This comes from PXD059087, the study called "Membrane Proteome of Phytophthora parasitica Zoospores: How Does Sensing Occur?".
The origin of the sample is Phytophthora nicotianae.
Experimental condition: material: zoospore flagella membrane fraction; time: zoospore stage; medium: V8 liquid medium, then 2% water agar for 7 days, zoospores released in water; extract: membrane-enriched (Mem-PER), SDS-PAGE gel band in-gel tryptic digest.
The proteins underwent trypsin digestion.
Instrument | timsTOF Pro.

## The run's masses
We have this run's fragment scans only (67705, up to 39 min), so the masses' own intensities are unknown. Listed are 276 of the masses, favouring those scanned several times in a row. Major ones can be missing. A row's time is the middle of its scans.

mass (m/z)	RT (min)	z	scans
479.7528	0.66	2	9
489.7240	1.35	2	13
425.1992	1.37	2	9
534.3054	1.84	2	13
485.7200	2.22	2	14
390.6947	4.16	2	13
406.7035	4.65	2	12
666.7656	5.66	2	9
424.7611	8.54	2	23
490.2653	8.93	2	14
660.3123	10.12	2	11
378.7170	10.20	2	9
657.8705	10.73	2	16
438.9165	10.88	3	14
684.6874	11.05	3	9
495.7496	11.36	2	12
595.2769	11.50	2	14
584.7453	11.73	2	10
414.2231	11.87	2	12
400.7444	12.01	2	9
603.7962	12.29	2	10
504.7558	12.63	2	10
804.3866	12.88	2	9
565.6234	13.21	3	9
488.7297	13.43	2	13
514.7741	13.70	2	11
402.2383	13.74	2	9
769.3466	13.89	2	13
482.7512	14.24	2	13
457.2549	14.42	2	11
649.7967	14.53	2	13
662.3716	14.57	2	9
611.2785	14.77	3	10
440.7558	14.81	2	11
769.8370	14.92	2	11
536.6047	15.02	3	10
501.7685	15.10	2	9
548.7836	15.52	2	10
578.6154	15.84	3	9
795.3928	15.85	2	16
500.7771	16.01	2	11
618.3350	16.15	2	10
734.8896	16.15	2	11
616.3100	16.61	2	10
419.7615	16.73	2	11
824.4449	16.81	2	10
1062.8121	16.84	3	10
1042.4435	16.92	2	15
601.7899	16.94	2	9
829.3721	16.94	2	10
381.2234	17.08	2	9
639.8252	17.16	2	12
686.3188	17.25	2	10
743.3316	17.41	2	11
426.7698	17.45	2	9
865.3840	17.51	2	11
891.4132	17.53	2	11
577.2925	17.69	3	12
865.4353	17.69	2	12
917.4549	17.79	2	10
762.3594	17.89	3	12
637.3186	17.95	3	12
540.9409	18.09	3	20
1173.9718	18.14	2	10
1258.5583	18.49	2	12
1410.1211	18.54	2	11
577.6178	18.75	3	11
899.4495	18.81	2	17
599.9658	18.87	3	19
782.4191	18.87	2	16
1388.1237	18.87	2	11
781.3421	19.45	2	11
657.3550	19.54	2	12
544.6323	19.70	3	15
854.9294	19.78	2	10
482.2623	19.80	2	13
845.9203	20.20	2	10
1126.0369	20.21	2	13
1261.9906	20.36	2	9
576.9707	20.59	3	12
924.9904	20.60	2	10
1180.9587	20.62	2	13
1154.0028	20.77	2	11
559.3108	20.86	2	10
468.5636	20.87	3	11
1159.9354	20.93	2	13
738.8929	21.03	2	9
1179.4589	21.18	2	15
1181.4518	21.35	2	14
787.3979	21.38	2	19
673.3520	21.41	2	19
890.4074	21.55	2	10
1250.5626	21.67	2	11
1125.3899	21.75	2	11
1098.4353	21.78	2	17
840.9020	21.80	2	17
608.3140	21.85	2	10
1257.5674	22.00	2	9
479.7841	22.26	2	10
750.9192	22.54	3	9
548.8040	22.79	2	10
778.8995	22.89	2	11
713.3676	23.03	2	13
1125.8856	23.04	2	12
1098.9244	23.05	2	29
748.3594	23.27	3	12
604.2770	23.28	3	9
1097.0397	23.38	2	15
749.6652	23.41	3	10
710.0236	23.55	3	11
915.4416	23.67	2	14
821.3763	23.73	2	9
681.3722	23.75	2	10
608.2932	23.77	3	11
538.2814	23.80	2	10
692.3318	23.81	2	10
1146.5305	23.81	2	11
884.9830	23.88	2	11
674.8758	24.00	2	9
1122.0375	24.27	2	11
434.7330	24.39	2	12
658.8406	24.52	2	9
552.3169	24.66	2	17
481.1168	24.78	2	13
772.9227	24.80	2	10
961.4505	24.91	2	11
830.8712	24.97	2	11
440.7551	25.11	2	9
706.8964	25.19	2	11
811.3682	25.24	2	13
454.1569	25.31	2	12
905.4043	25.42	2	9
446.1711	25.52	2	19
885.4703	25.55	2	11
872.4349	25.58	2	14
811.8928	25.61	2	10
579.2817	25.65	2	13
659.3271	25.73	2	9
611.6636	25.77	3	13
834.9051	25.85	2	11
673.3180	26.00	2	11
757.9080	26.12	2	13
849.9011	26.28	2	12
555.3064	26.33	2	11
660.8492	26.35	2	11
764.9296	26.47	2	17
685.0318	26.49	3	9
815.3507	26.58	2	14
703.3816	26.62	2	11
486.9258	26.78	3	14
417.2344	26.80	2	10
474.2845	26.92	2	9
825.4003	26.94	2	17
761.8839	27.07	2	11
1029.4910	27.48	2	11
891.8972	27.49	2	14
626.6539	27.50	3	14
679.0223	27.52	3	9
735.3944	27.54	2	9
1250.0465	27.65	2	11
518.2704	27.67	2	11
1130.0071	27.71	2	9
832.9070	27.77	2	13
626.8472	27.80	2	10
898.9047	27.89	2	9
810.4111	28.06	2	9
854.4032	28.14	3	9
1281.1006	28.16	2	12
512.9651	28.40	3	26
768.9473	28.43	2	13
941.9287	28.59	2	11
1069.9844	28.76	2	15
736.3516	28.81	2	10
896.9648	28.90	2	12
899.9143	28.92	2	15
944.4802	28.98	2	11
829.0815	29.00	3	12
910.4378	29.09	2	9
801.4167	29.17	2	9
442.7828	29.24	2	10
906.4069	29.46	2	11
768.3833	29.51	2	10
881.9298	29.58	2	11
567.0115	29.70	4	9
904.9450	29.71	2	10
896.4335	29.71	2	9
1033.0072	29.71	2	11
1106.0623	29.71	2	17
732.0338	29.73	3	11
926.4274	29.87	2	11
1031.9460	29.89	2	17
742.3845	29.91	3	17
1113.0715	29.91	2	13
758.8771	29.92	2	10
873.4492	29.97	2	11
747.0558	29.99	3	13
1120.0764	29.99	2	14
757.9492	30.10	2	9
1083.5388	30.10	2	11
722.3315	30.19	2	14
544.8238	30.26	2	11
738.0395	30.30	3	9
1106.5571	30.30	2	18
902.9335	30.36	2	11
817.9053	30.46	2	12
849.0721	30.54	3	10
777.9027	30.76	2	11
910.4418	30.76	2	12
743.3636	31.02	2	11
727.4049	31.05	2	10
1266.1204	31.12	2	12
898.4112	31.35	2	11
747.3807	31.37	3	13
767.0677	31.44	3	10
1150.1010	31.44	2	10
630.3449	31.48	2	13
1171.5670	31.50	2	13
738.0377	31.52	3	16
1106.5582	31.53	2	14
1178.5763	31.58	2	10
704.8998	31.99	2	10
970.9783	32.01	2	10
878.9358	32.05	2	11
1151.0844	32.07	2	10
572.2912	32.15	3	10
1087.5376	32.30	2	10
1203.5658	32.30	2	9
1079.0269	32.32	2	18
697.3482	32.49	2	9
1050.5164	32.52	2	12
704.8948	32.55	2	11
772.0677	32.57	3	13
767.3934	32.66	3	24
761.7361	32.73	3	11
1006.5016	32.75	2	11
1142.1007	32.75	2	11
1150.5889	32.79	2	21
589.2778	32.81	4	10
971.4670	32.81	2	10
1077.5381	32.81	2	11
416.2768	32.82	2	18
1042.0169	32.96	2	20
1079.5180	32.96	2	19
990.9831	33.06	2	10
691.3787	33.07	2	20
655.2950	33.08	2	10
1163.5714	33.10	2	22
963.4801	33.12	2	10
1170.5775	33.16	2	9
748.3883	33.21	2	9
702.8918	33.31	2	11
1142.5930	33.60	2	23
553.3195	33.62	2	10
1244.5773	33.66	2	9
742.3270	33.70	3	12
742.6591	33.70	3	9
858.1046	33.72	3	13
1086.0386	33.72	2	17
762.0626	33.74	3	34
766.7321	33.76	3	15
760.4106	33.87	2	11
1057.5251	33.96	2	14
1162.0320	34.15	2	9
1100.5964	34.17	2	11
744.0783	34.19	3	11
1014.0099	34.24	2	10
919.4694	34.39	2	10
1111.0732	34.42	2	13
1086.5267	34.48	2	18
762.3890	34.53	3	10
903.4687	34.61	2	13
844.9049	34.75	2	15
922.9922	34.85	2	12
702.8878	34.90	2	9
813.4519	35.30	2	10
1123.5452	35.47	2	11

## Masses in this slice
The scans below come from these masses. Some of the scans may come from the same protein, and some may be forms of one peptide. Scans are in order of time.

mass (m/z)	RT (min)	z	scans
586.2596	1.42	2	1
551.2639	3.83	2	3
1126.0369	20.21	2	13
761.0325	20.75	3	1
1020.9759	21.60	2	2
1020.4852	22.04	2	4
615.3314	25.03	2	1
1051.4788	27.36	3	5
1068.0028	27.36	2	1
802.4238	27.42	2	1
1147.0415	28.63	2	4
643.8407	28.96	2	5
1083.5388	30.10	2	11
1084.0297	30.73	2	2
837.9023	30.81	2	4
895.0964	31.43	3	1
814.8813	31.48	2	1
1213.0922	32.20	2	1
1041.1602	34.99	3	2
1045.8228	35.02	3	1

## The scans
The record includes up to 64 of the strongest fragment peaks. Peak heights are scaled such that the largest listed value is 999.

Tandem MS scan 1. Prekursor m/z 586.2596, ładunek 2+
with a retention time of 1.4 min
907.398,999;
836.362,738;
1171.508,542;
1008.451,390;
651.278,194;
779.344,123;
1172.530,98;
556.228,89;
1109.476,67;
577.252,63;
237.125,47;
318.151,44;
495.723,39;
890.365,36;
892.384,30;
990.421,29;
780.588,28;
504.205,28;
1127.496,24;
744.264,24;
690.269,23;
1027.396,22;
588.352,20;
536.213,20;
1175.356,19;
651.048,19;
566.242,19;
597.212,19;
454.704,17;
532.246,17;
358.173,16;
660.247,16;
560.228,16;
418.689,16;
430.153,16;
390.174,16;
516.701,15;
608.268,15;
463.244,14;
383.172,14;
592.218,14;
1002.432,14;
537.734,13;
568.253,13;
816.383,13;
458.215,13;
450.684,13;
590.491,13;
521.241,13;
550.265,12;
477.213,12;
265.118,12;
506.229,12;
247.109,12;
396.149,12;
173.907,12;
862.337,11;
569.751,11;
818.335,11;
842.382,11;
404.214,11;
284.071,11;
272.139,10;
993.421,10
Likeliest peptide: YTAGQSC[Carbamidomethyl]AADK
Reliability: 99%
Fragment ions: {"237.125": "a2", "247.109": "b2-H2O", "265.118": "b2", "318.151": "b3-H2O", "358.173": "TAGQ internal", "390.174": "y7^2+", "404.214": "y4", "418.689": "y8^2+", "495.723": "y10-H2O^2+", "504.205": "b5-NH3", "521.241": "b5", "577.252": "precursor-H2O^2+", "608.268": "b6", "651.278": "y6", "779.344": "y7", "818.335": "y8-H2O", "836.362": "y8", "890.365": "y9-NH3", "892.384": "b9-H2O", "907.398": "y9", "990.421": "y10-H2O", "1008.451": "y10", "1171.508": "precursor"}

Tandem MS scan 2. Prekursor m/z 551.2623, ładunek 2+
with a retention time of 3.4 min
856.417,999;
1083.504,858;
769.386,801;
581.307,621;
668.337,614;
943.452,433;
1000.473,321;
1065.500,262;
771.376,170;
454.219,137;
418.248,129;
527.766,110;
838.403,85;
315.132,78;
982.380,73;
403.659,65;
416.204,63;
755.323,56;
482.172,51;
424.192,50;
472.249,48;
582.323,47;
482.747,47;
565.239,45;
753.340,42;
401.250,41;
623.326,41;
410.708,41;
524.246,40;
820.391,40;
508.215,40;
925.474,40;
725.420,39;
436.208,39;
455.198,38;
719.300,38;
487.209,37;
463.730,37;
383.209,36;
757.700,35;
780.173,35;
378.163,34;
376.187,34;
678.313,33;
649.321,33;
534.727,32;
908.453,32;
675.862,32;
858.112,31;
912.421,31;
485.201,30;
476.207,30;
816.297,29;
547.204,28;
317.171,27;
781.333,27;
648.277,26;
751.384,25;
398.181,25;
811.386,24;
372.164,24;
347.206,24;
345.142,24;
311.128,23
Likeliest peptide: TGSSTSYAATR
Reliability: 99%
Fragment ions: {"315.132": "b4-H2O", "347.206": "y3", "581.307": "y5", "668.337": "y6", "755.323": "b8", "769.386": "y7", "838.403": "y8-H2O", "856.417": "y8", "943.452": "y9", "1000.473": "y10"}

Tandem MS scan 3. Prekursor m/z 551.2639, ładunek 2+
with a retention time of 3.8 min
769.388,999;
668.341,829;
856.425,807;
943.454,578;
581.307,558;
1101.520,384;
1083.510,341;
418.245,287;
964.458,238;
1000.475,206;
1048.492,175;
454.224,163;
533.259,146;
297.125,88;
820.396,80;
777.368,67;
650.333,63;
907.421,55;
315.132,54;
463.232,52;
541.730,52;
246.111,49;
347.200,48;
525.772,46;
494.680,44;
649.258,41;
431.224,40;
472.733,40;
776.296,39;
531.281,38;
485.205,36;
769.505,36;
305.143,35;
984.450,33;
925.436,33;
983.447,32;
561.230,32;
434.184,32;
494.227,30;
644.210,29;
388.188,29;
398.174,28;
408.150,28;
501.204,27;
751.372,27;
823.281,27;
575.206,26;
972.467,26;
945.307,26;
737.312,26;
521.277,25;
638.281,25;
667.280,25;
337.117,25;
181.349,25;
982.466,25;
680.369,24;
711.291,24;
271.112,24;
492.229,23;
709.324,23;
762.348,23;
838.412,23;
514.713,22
Same precursor as scan 2 and at about the same time. The peaks in common include scan 2's y3, y5, y6, y7, y8, y9 and y10.
Likeliest peptide: TGSSTSYAATR
Reliability: 99%
Fragment ions: {"246.111": "b3", "315.132": "b4-H2O", "347.200": "y3", "418.245": "y4", "434.184": "b5", "463.232": "y9-H2O^2+", "492.229": "y10-NH3^2+", "581.307": "y5", "650.333": "y6-H2O", "668.341": "y6", "737.312": "b8-H2O", "751.372": "y7-H2O", "769.388": "y7", "838.412": "y8-H2O", "856.425": "y8", "925.436": "y9-H2O", "943.454": "y9", "982.466": "y10-H2O", "983.447": "y10-NH3", "984.450": "y10-NH3 M+1", "1000.475": "y10", "1101.520": "precursor"}

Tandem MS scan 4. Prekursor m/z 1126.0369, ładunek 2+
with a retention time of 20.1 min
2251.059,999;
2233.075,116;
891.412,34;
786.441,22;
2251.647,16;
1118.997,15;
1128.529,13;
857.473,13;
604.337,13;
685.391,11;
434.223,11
Likeliest peptide: LTVTAAQTANSC[Carbamidomethyl]AADGN[Deamidated]GIADTK
Reliability: 85%
Alternatives: something unlisted (15%)
Fragment ions: {"434.223": "y4", "604.337": "y6", "685.391": "b7", "786.441": "b8", "857.473": "b9", "891.412": "y9", "2251.059": "precursor"}

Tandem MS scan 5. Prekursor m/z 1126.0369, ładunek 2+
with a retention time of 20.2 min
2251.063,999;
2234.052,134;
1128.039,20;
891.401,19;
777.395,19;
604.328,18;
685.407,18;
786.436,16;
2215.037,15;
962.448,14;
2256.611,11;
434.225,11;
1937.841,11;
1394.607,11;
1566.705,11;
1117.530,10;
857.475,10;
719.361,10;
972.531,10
The same precursor as scan 4 and at about the same time. The peaks in common include that scan's b8, b9, y4, y6 and y9.
Likeliest peptide: LTVTAAQTANSC[Carbamidomethyl]AADGN[Deamidated]GIADTK
Reliability: 90%
Fragment ions: {"434.225": "y4", "604.328": "y6", "719.361": "y7", "786.436": "b8", "857.475": "b9", "891.401": "y9", "962.448": "y10", "1117.530": "precursor-NH3^2+", "1394.607": "y14", "1937.841": "y20", "2251.063": "precursor"}

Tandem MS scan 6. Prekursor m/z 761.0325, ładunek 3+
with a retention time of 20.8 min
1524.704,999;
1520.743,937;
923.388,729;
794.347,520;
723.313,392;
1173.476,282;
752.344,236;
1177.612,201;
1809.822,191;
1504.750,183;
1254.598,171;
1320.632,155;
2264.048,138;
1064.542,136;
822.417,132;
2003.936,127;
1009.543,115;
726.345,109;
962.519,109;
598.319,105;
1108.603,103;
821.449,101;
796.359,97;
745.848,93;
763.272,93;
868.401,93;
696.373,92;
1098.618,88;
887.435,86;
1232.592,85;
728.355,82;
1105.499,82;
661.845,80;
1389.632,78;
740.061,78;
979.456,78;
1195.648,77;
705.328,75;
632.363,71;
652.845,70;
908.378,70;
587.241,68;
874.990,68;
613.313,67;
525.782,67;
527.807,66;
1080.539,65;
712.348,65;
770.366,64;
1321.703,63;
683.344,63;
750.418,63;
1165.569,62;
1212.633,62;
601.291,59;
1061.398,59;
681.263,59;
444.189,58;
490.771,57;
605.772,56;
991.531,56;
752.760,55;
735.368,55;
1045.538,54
Likeliest peptide: GTTPLHLTSTVSYEANTNSC[Carbamidomethyl]K
Reliability: 90%
Fragment ions: {"587.241": "y10^2+", "598.319": "b12^2+", "723.313": "y6", "735.368": "b14-H2O^2+", "794.347": "y7", "821.449": "b8", "887.435": "b17^2+", "923.388": "y8", "979.456": "b19-NH3^2+", "991.531": "b10-H2O", "1009.543": "b10", "1108.603": "b11", "1173.476": "y10", "1177.612": "b12-H2O", "1195.648": "b12", "2003.936": "y18-H2O"}

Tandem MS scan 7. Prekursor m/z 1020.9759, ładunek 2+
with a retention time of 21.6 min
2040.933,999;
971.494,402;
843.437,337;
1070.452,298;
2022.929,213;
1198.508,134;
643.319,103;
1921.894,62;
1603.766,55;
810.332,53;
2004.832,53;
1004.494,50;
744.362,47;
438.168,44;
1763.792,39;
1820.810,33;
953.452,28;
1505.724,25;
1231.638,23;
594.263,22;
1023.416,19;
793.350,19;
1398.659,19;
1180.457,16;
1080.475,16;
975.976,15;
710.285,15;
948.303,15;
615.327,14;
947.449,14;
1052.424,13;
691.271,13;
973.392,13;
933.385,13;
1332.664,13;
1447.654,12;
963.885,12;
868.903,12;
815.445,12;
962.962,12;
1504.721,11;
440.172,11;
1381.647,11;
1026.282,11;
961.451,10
Likeliest peptide: RADNSVTVQPYTDGVC[Carbamidomethyl]GTT
Reliability: 99%
Fragment ions: {"438.168": "y4", "594.263": "y6", "615.327": "a6", "643.319": "b6", "691.271": "y7-H2O", "744.362": "b7", "810.332": "y8", "815.445": "a8", "843.437": "b8", "961.451": "b18^2+", "971.494": "b9", "973.392": "y9", "1052.424": "y10-H2O", "1070.452": "y10", "1198.508": "y11", "1332.664": "b12", "1447.654": "b13", "1504.721": "b14", "1603.766": "b15", "1763.792": "b16", "1820.810": "b17", "1921.894": "b18", "2040.933": "precursor"}

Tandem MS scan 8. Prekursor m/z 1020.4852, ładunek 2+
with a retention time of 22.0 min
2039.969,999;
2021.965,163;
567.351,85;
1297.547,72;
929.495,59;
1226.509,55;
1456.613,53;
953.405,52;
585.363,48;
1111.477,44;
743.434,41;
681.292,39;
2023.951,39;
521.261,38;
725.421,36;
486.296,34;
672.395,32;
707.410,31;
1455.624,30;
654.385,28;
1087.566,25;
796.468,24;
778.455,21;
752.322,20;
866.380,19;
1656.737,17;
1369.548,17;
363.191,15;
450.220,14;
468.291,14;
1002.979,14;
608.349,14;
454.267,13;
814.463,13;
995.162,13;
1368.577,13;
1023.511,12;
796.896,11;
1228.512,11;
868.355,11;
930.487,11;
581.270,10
Likeliest peptide: GTLLTVSAADGTSNAC[Carbamidomethyl]ASDTK
Reliability: 99%
Fragment ions: {"363.191": "y3", "450.220": "y4", "468.291": "b5-H2O", "486.296": "b5", "521.261": "y5", "567.351": "b6-H2O", "585.363": "b6", "654.385": "b7-H2O", "672.395": "b7", "681.292": "y6", "725.421": "b8-H2O", "743.434": "b8", "752.322": "y7", "796.468": "b9-H2O", "814.463": "b9", "866.380": "y8", "929.495": "b10", "953.405": "y9", "1087.566": "b12", "1111.477": "y11", "1226.509": "y12", "1297.547": "y13", "1368.577": "y14", "1455.624": "y15", "2039.969": "precursor"}

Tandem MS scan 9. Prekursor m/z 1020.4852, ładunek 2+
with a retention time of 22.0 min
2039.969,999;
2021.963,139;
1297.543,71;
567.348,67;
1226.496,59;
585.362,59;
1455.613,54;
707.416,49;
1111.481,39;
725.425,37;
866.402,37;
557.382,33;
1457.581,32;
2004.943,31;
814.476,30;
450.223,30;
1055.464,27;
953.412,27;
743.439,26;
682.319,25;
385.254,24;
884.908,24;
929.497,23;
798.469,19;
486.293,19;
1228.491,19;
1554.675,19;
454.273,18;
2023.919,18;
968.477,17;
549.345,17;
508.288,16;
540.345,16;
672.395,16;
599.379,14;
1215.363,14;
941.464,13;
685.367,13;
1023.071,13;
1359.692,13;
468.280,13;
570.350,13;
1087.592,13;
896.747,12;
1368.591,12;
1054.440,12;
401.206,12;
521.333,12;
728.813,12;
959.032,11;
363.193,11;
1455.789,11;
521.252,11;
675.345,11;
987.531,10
The same precursor as scan 8 and at about the same time. Recurring here: scan 8's y4, y5, y9, y11, y12, y13, y14 and y15.
Likeliest peptide: GTLLTVSAADGTSNAC[Carbamidomethyl]ASDTK
Reliability: 99%
Fragment ions: {"363.193": "y3", "385.254": "b4", "450.223": "y4", "468.280": "b5-H2O", "486.293": "b5", "521.252": "y5", "567.348": "b6-H2O", "585.362": "b6", "672.395": "b7", "725.425": "b8-H2O", "743.439": "b8", "814.476": "b9", "884.908": "y18^2+", "929.497": "b10", "941.464": "y19^2+", "953.412": "y9", "1054.440": "y10", "1087.592": "b12", "1111.481": "y11", "1226.496": "y12", "1297.543": "y13", "1359.692": "b15", "1368.591": "y14", "1455.613": "y15", "1554.675": "y16", "2039.969": "precursor"}

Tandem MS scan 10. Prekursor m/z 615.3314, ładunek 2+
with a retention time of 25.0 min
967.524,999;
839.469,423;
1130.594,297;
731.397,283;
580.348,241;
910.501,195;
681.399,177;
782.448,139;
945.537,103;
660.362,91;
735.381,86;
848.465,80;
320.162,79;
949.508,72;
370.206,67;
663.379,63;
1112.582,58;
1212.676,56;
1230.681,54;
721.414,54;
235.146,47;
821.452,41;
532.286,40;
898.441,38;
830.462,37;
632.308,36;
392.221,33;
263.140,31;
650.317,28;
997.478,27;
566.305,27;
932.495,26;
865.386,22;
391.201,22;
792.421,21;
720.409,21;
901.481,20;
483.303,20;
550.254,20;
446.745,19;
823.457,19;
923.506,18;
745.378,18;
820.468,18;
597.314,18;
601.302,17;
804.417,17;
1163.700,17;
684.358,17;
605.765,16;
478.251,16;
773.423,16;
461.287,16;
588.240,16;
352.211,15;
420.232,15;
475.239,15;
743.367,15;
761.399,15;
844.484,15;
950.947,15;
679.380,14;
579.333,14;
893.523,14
Likeliest peptide: VYGAGTTPLHLT
Reliability: 99%
Fragment ions: {"235.146": "a2", "263.140": "b2", "320.162": "b3", "370.206": "y3", "391.201": "b4", "420.232": "y8^2+", "446.745": "y9-H2O^2+", "461.287": "PLHL internal", "580.348": "y5", "632.308": "b7-H2O", "650.317": "b7", "663.379": "y6-H2O", "681.399": "y6", "782.448": "y7", "821.452": "y8-H2O", "839.469": "y8", "910.501": "y9", "949.508": "y10-H2O", "967.524": "y10", "1112.582": "y11-H2O", "1130.594": "y11"}

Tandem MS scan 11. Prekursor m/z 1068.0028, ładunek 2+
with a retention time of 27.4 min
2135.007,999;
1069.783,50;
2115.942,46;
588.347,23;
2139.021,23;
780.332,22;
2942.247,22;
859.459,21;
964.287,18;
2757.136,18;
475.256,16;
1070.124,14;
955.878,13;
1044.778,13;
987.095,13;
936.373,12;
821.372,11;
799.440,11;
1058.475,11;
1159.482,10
Likeliest peptide: TPLYLTSTVSYESNANSC[Carbamidomethyl]K
Reliability: 60%
Alternatives: something unlisted (40%)
Fragment ions: {"475.256": "b4", "588.347": "b5", "780.332": "y7", "859.459": "b8-H2O", "1159.482": "y10", "2135.007": "precursor"}

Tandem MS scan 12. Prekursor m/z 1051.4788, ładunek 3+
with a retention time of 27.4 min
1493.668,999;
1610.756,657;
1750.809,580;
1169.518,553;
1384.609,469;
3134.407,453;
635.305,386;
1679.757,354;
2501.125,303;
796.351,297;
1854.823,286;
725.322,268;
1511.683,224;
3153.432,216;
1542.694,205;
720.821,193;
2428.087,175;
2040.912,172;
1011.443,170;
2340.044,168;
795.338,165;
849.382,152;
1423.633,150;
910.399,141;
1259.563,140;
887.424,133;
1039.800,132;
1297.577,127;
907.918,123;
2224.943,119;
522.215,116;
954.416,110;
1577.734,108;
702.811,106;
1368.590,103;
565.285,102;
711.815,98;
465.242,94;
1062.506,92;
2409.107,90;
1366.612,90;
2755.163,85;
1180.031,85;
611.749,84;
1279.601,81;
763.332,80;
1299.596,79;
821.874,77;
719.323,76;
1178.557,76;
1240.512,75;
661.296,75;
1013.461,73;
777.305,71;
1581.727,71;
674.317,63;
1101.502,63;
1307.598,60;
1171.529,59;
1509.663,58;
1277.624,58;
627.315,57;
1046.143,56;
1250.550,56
Likeliest peptide: TYADALC[Carbamidomethyl]GTGETVTAVSASQGTTNAC[Carbamidomethyl]TTDTK
Reliability: 99%
Fragment ions: {"522.215": "b5", "565.285": "y5", "635.305": "b6", "719.323": "y14-H2O^2+", "725.322": "y6", "763.332": "y15-NH3^2+", "795.338": "b7", "796.351": "y7", "910.399": "y8", "1011.443": "y9", "1169.518": "y11", "1240.512": "b12", "1250.550": "y25-H2O^2+", "1259.563": "y25^2+", "1297.577": "y12", "1307.598": "y26-NH3^2+", "1366.612": "y13-H2O", "1384.609": "y13", "1493.668": "b15-H2O", "1511.683": "b15", "1542.694": "y15", "1610.756": "b16", "1679.757": "b17-H2O", "1750.809": "b18-H2O", "2040.912": "b21", "2340.044": "b24-NH3", "2428.087": "b25", "2501.125": "y25-NH3"}

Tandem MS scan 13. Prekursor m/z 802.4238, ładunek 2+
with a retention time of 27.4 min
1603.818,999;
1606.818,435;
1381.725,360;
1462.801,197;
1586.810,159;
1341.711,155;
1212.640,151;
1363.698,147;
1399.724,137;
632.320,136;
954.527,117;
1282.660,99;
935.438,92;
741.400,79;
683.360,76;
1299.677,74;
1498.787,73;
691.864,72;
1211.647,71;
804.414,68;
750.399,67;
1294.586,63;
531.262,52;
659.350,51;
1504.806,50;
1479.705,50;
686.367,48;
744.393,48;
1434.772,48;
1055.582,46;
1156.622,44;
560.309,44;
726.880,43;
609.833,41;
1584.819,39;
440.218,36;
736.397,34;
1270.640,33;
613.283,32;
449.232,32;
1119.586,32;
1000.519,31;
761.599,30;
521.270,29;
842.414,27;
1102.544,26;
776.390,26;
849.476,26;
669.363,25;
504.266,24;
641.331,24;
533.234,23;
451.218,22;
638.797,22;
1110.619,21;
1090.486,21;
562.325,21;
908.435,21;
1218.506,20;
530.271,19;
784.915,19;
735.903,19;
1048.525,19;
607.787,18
Against scan 10, the neutral mass is about 374.18 Da heavier. Shifted by that mass: scan 10's y3 to 744.393 (y7 here), y5 to 954.527 (y9 here), y6 to 1055.582 (y10 here), y7 to 1156.622 (y11 here), y10 to 1341.711 (y14 here).
Likeliest peptide: VYGAGTTPLHLTSTVS
Reliability: 99%
Fragment ions: {"531.262": "b6-H2O", "744.393": "y7", "954.527": "y9", "1055.582": "y10", "1156.622": "y11", "1211.647": "b12", "1341.711": "y14", "1381.725": "b14-H2O", "1399.724": "b14", "1498.787": "b15"}

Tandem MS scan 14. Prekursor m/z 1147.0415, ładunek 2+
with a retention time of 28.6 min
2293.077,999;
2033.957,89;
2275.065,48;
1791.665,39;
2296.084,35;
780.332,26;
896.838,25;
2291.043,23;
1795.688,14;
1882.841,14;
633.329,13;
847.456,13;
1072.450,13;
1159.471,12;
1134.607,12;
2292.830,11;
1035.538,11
Likeliest peptide: GTTPLYLTSTVSYESNANSC[Carbamidomethyl]K
Reliability: 90%
Fragment ions: {"633.329": "b6", "780.332": "y7", "847.456": "b8", "1035.538": "b10", "1134.607": "b11", "1159.471": "y10", "2033.957": "y18", "2293.077": "precursor"}

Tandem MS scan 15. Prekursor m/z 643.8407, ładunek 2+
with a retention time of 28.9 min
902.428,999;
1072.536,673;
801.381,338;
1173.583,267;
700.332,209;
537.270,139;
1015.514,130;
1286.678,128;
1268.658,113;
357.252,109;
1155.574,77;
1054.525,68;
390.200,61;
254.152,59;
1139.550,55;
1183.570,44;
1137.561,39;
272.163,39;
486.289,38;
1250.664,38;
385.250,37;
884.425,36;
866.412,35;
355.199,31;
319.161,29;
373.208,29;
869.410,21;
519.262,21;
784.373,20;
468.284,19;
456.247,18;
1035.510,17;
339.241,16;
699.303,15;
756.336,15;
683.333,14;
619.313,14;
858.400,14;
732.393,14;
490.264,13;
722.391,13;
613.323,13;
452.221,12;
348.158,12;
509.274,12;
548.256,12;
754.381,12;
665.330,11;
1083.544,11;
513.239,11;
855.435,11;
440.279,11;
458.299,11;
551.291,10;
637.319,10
Likeliest peptide: LTGITTYFADGK
Reliability: 99%
Fragment ions: {"254.152": "b3-H2O", "272.163": "b3", "319.161": "y3", "357.252": "a4", "373.208": "TGIT internal", "385.250": "b4", "390.200": "y4", "458.299": "a5", "468.284": "b5-H2O", "486.289": "b5", "513.239": "TTYF internal", "519.262": "y5-H2O", "537.270": "y5", "700.332": "y6", "732.393": "b7-H2O", "801.381": "y7", "884.425": "y8-H2O", "902.428": "y8", "1015.514": "y9", "1054.525": "y10-H2O", "1072.536": "y10", "1083.544": "b10", "1155.574": "y11-H2O", "1173.583": "y11"}

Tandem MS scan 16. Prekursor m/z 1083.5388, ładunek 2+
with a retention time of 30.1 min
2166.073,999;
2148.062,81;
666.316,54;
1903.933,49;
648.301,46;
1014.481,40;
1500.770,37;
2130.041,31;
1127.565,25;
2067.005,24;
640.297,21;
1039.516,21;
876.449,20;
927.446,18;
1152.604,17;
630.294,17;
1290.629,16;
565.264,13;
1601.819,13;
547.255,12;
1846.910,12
Likeliest peptide: VYGSGTTPLYLSSTVNYDTK
Reliability: 99%
Fragment ions: {"547.255": "b6-H2O", "565.264": "b6", "640.297": "y5", "648.301": "b7-H2O", "666.316": "b7", "876.449": "b9", "927.446": "y8", "1014.481": "y9", "1039.516": "b10", "1127.565": "y10", "1152.604": "b11", "1290.629": "y11", "1500.770": "y13", "1601.819": "y14", "1846.910": "y17", "1903.933": "y18", "2067.005": "y19", "2166.073": "precursor"}

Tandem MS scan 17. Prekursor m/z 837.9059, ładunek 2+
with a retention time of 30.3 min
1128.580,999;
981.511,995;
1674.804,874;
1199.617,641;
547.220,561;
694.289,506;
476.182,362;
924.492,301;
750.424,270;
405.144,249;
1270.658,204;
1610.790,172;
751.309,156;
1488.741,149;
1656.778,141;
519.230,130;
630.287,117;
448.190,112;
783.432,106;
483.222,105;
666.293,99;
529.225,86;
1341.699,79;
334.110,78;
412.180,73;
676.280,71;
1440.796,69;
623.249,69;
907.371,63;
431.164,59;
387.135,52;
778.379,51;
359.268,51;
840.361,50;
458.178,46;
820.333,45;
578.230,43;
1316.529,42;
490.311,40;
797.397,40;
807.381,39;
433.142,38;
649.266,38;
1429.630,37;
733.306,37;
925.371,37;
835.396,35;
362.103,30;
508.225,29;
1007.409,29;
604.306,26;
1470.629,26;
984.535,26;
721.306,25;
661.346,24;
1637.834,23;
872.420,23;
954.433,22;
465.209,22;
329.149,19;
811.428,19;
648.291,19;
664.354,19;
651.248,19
Likeliest peptide: ADM[Oxidation]AAAFGSSPYMIVK
Reliability: 99%
Fragment ions: {"329.149": "GSSP internal", "334.110": "b3", "359.268": "y3", "387.135": "b4-H2O", "405.144": "b4", "448.190": "a5", "458.178": "b5-H2O", "476.182": "b5", "483.222": "b6-CH4SO", "490.311": "y4", "547.220": "b6", "630.287": "b7-CH4SO", "666.293": "a7", "676.280": "b7-H2O", "694.289": "b7", "733.306": "b8-H2O", "750.424": "y6", "751.309": "b8", "820.333": "b9-H2O", "907.371": "b10-H2O", "924.492": "y8", "925.371": "b10", "981.511": "y9", "1128.580": "y10", "1199.617": "y11", "1270.658": "y12", "1316.529": "b13", "1341.699": "y13", "1429.630": "b14", "1488.741": "y14"}

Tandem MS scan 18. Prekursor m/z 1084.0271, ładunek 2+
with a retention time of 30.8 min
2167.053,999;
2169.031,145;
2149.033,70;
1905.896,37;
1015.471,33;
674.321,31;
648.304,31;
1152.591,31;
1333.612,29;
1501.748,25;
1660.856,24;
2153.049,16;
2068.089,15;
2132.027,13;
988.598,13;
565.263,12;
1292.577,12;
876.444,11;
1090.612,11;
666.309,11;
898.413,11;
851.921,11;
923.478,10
Likeliest peptide: VYGSGTTPLYLSSTVN[Deamidated]YDTK
Reliability: 50%
Alternatives: something unlisted (50%)
Fragment ions: {"565.263": "b6", "648.304": "b7-H2O", "666.309": "b7", "876.444": "b9", "1015.471": "y9", "1152.591": "b11", "1501.748": "y13", "2167.053": "precursor"}

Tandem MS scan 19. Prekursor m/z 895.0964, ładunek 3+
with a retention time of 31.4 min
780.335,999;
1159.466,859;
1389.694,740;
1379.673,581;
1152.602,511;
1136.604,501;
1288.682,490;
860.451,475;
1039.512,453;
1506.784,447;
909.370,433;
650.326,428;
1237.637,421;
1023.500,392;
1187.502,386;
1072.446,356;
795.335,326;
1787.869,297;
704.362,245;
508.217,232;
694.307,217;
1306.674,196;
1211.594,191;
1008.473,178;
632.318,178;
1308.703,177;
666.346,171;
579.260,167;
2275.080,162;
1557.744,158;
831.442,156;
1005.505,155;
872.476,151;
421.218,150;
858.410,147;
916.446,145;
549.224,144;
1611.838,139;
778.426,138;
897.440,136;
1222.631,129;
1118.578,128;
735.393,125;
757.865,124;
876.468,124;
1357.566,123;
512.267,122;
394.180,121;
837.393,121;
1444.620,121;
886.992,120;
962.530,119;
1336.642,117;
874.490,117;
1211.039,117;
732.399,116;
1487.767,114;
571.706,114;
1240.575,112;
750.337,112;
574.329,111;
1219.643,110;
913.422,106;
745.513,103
Relative to scan 14, the neutral mass is about 390.20 Da heavier. Recurring here: scan 14's y7 and y10. Shifted by that mass: scan 14's b8 to 1237.637 (b12 here).
Likeliest peptide: VYGAGTTPLYLTSTVSYESNANSC[Carbamidomethyl]K
Reliability: 99%
Fragment ions: {"394.180": "y3", "508.217": "y4", "579.260": "y5", "650.326": "b7", "780.335": "y7", "860.451": "b9", "909.370": "y8", "1005.505": "b10-H2O", "1008.473": "y18-H2O^2+", "1023.500": "b10", "1072.446": "y9", "1118.578": "b11-H2O", "1136.604": "b11", "1159.466": "y10", "1219.643": "b12-H2O", "1237.637": "b12", "1306.674": "b13-H2O", "1506.784": "b15-H2O", "1611.838": "b16", "2275.080": "y21-H2O"}

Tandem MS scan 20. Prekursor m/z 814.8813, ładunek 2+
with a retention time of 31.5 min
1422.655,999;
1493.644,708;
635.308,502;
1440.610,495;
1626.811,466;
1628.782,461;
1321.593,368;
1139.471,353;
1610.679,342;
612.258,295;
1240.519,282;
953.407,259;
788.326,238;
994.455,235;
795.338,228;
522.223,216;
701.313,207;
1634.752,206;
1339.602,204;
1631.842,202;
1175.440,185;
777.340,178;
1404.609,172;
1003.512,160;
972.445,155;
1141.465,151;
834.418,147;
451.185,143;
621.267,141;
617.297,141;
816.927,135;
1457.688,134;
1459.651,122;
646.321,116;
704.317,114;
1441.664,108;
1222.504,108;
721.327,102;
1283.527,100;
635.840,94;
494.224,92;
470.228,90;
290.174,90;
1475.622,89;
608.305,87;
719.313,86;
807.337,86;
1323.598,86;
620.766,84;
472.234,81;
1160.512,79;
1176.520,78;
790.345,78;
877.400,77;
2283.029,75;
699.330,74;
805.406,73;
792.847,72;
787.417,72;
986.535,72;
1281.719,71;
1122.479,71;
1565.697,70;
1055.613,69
Relative to scan 12, the neutral mass is about 1523.67 Da lighter. Shared peaks include scan 12's b5, b6, b7 and b12.
Likeliest peptide: TYADALC[Carbamidomethyl]GTGETVTAV
Reliability: 99%
Fragment ions: {"290.174": "y3", "451.185": "b4", "494.224": "a5", "522.223": "b5", "617.297": "b6-H2O", "635.308": "b6", "795.338": "b7", "834.418": "y9", "953.407": "b9", "994.455": "y10", "1139.471": "b11", "1222.504": "b12-H2O", "1240.519": "b12", "1321.593": "b13-H2O", "1339.602": "b13"}

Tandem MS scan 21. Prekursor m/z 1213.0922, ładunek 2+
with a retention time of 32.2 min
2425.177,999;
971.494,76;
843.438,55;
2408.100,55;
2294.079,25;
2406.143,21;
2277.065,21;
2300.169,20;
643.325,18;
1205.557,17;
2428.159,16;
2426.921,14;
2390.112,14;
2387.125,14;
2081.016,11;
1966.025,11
Compared with scan 7, this peptide measures about 384.23 Da heavier. Recurring here: scan 7's b6, b8 and b9.
Likeliest peptide: RADNSVTVQPYTDGVC[Carbamidomethyl]GTTGTLL
Reliability: 60%
Alternatives: something unlisted (40%)
Fragment ions: {"643.325": "b6", "843.438": "b8", "971.494": "b9", "2277.065": "b22-NH3", "2294.079": "b22", "2425.177": "precursor"}

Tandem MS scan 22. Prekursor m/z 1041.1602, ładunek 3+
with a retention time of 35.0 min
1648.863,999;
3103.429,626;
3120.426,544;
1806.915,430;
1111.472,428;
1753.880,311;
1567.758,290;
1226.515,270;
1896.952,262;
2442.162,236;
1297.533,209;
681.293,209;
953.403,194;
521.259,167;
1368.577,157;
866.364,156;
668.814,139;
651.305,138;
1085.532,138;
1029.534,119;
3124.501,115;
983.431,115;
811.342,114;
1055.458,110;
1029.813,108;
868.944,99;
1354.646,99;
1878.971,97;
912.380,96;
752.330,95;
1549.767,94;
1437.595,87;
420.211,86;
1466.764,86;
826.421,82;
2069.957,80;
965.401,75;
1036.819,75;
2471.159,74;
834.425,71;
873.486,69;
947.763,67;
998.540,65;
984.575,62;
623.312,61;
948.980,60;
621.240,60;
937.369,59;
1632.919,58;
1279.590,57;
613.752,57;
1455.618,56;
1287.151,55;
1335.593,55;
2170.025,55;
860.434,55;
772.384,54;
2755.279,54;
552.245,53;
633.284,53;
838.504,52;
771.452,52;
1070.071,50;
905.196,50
Likeliest peptide: TYTDAVC[Carbamidomethyl]TAGVTLLTVSAADGTSNAC[Carbamidomethyl]TSDAK
Reliability: 99%
Fragment ions: {"420.211": "y4", "521.259": "y5", "613.752": "y12^2+", "633.284": "b6-H2O", "651.305": "b6", "681.293": "y6", "752.330": "y7", "811.342": "b7", "866.364": "y8", "912.380": "b8", "953.403": "y9", "965.401": "b9-H2O", "983.431": "b9", "1111.472": "y11", "1226.515": "y12", "1297.533": "y13", "1368.577": "y14", "1437.595": "y15-H2O", "1455.618": "y15", "1549.767": "b15-H2O", "1567.758": "b15", "1648.863": "b16-H2O", "1753.880": "b17", "1806.915": "b18-H2O", "2471.159": "y25"}

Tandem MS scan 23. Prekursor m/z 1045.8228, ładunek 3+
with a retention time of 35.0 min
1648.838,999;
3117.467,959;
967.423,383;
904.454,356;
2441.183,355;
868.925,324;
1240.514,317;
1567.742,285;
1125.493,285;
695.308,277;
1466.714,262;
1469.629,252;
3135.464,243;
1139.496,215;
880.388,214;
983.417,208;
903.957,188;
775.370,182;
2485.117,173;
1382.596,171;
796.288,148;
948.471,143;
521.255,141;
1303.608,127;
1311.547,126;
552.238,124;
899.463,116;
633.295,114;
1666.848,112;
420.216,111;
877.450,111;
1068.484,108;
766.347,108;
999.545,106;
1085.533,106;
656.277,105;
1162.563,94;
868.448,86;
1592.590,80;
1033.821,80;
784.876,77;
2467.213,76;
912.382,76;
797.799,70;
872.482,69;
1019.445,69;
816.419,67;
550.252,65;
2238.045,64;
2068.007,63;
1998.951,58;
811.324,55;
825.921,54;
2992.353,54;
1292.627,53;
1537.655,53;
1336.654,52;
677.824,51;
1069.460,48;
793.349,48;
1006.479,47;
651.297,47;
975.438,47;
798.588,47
Against scan 22, the neutral mass is about 13.99 Da heavier. The peaks in common include scan 22's b6, b7, b8, b9, b15, y4 and y5. Moved by the same mass: that scan's y12 to 1240.514, y13 to 1311.547, y15 to 1469.629, y25 to 2485.117.
Likeliest peptide: TYTDAVC[Carbamidomethyl]TAGVTLLTVSAADGTSNAC[Propionamide]TSDAK
Reliability: 90%
Fragment ions: {"420.216": "y4", "521.255": "y5", "552.238": "b5", "633.295": "b6-H2O", "651.297": "b6", "656.277": "y13^2+", "695.308": "y6", "766.347": "y7", "811.324": "b7", "880.388": "y8", "912.382": "b8", "948.471": "y19^2+", "967.423": "y9", "983.417": "b9", "1068.484": "y10", "1125.493": "y11", "1139.496": "b11", "1240.514": "y12", "1292.627": "y26^2+", "1311.547": "y13", "1382.596": "y14", "1466.714": "b14", "1469.629": "y15", "1567.742": "b15", "1648.838": "b16-H2O", "1666.848": "b16", "2068.007": "b21", "2238.045": "b23-H2O", "2441.183": "b25", "2485.117": "y25", "3135.464": "precursor"}

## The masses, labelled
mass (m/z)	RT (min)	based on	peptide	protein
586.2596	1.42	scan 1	YTAGQSC[Carbamidomethyl]AADK	Uncharacterized protein (A0A0W8CW84)
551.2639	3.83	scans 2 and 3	TGSSTSYAATR	Uncharacterized protein (A0A0W8CW84)
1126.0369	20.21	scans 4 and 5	LTVTAAQTANSC[Carbamidomethyl]AADGN[Deamidated]GIADTK	Uncharacterized protein (A0A0W8CW84)
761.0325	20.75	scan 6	GTTPLHLTSTVSYEANTNSC[Carbamidomethyl]K	Uncharacterized protein (A0A0W8CW84)
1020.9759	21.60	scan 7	RADNSVTVQPYTDGVC[Carbamidomethyl]GTT	Uncharacterized protein (A0A0W8CW84)
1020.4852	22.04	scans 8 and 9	GTLLTVSAADGTSNAC[Carbamidomethyl]ASDTK	Uncharacterized protein (A0A0W8CW84)
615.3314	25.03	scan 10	VYGAGTTPLHLT	Uncharacterized protein (A0A0W8CW84)
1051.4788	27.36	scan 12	TYADALC[Carbamidomethyl]GTGETVTAVSASQGTTNAC[Carbamidomethyl]TTDTK	Uncharacterized protein (A0A0W8CW84)
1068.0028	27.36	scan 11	TPLYLTSTVSYESNANSC[Carbamidomethyl]K (uncertain)	Uncharacterized protein (A0A0W8CW84), if the peptide is right
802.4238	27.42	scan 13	VYGAGTTPLHLTSTVS	Uncharacterized protein (A0A0W8CW84)
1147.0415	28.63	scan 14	GTTPLYLTSTVSYESNANSC[Carbamidomethyl]K	Uncharacterized protein (A0A0W8CW84)
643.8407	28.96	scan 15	LTGITTYFADGK	Uncharacterized protein (A0A0W8CW84)
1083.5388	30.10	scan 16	VYGSGTTPLYLSSTVNYDTK	Uncharacterized protein (A0A0W8CW84)
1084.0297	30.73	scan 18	VYGSGTTPLYLSSTVN[Deamidated]YDTK (only a guess)	Uncharacterized protein (A0A0W8CW84), if the peptide is right
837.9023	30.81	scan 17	ADM[Oxidation]AAAFGSSPYMIVK	Uncharacterized protein (A0A0W8CW84)
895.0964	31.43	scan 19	VYGAGTTPLYLTSTVSYESNANSC[Carbamidomethyl]K	Uncharacterized protein (A0A0W8CW84)
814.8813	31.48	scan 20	TYADALC[Carbamidomethyl]GTGETVTAV	Uncharacterized protein (A0A0W8CW84)
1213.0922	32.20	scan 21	RADNSVTVQPYTDGVC[Carbamidomethyl]GTTGTLL (uncertain)	Uncharacterized protein (A0A0W8CW84), if the peptide is right
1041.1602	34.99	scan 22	TYTDAVC[Carbamidomethyl]TAGVTLLTVSAADGTSNAC[Carbamidomethyl]TSDAK	Uncharacterized protein (A0A0W8CW84)
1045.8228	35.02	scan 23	TYTDAVC[Carbamidomethyl]TAGVTLLTVSAADGTSNAC[Propionamide]TSDAK	Uncharacterized protein (A0A0W8CW84)

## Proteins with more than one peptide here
- Scans 1, 2, 3, 4, 5, 6, 7, 8, 9, 10, 12, 13, 14, 15, 16, 17, 19, 20, 22 and 23: 16 peptides of Uncharacterized protein (AM587_10004340, A0A0W8CW84). These scans cover residues 1282-1346, 1406-1416, 1452-1507, 1711-1726, 1754-1764, 1787-1809, 1905-1916 and 1940-1990 of its 3014 residues. Scans 11, 18 and 21 may belong here too.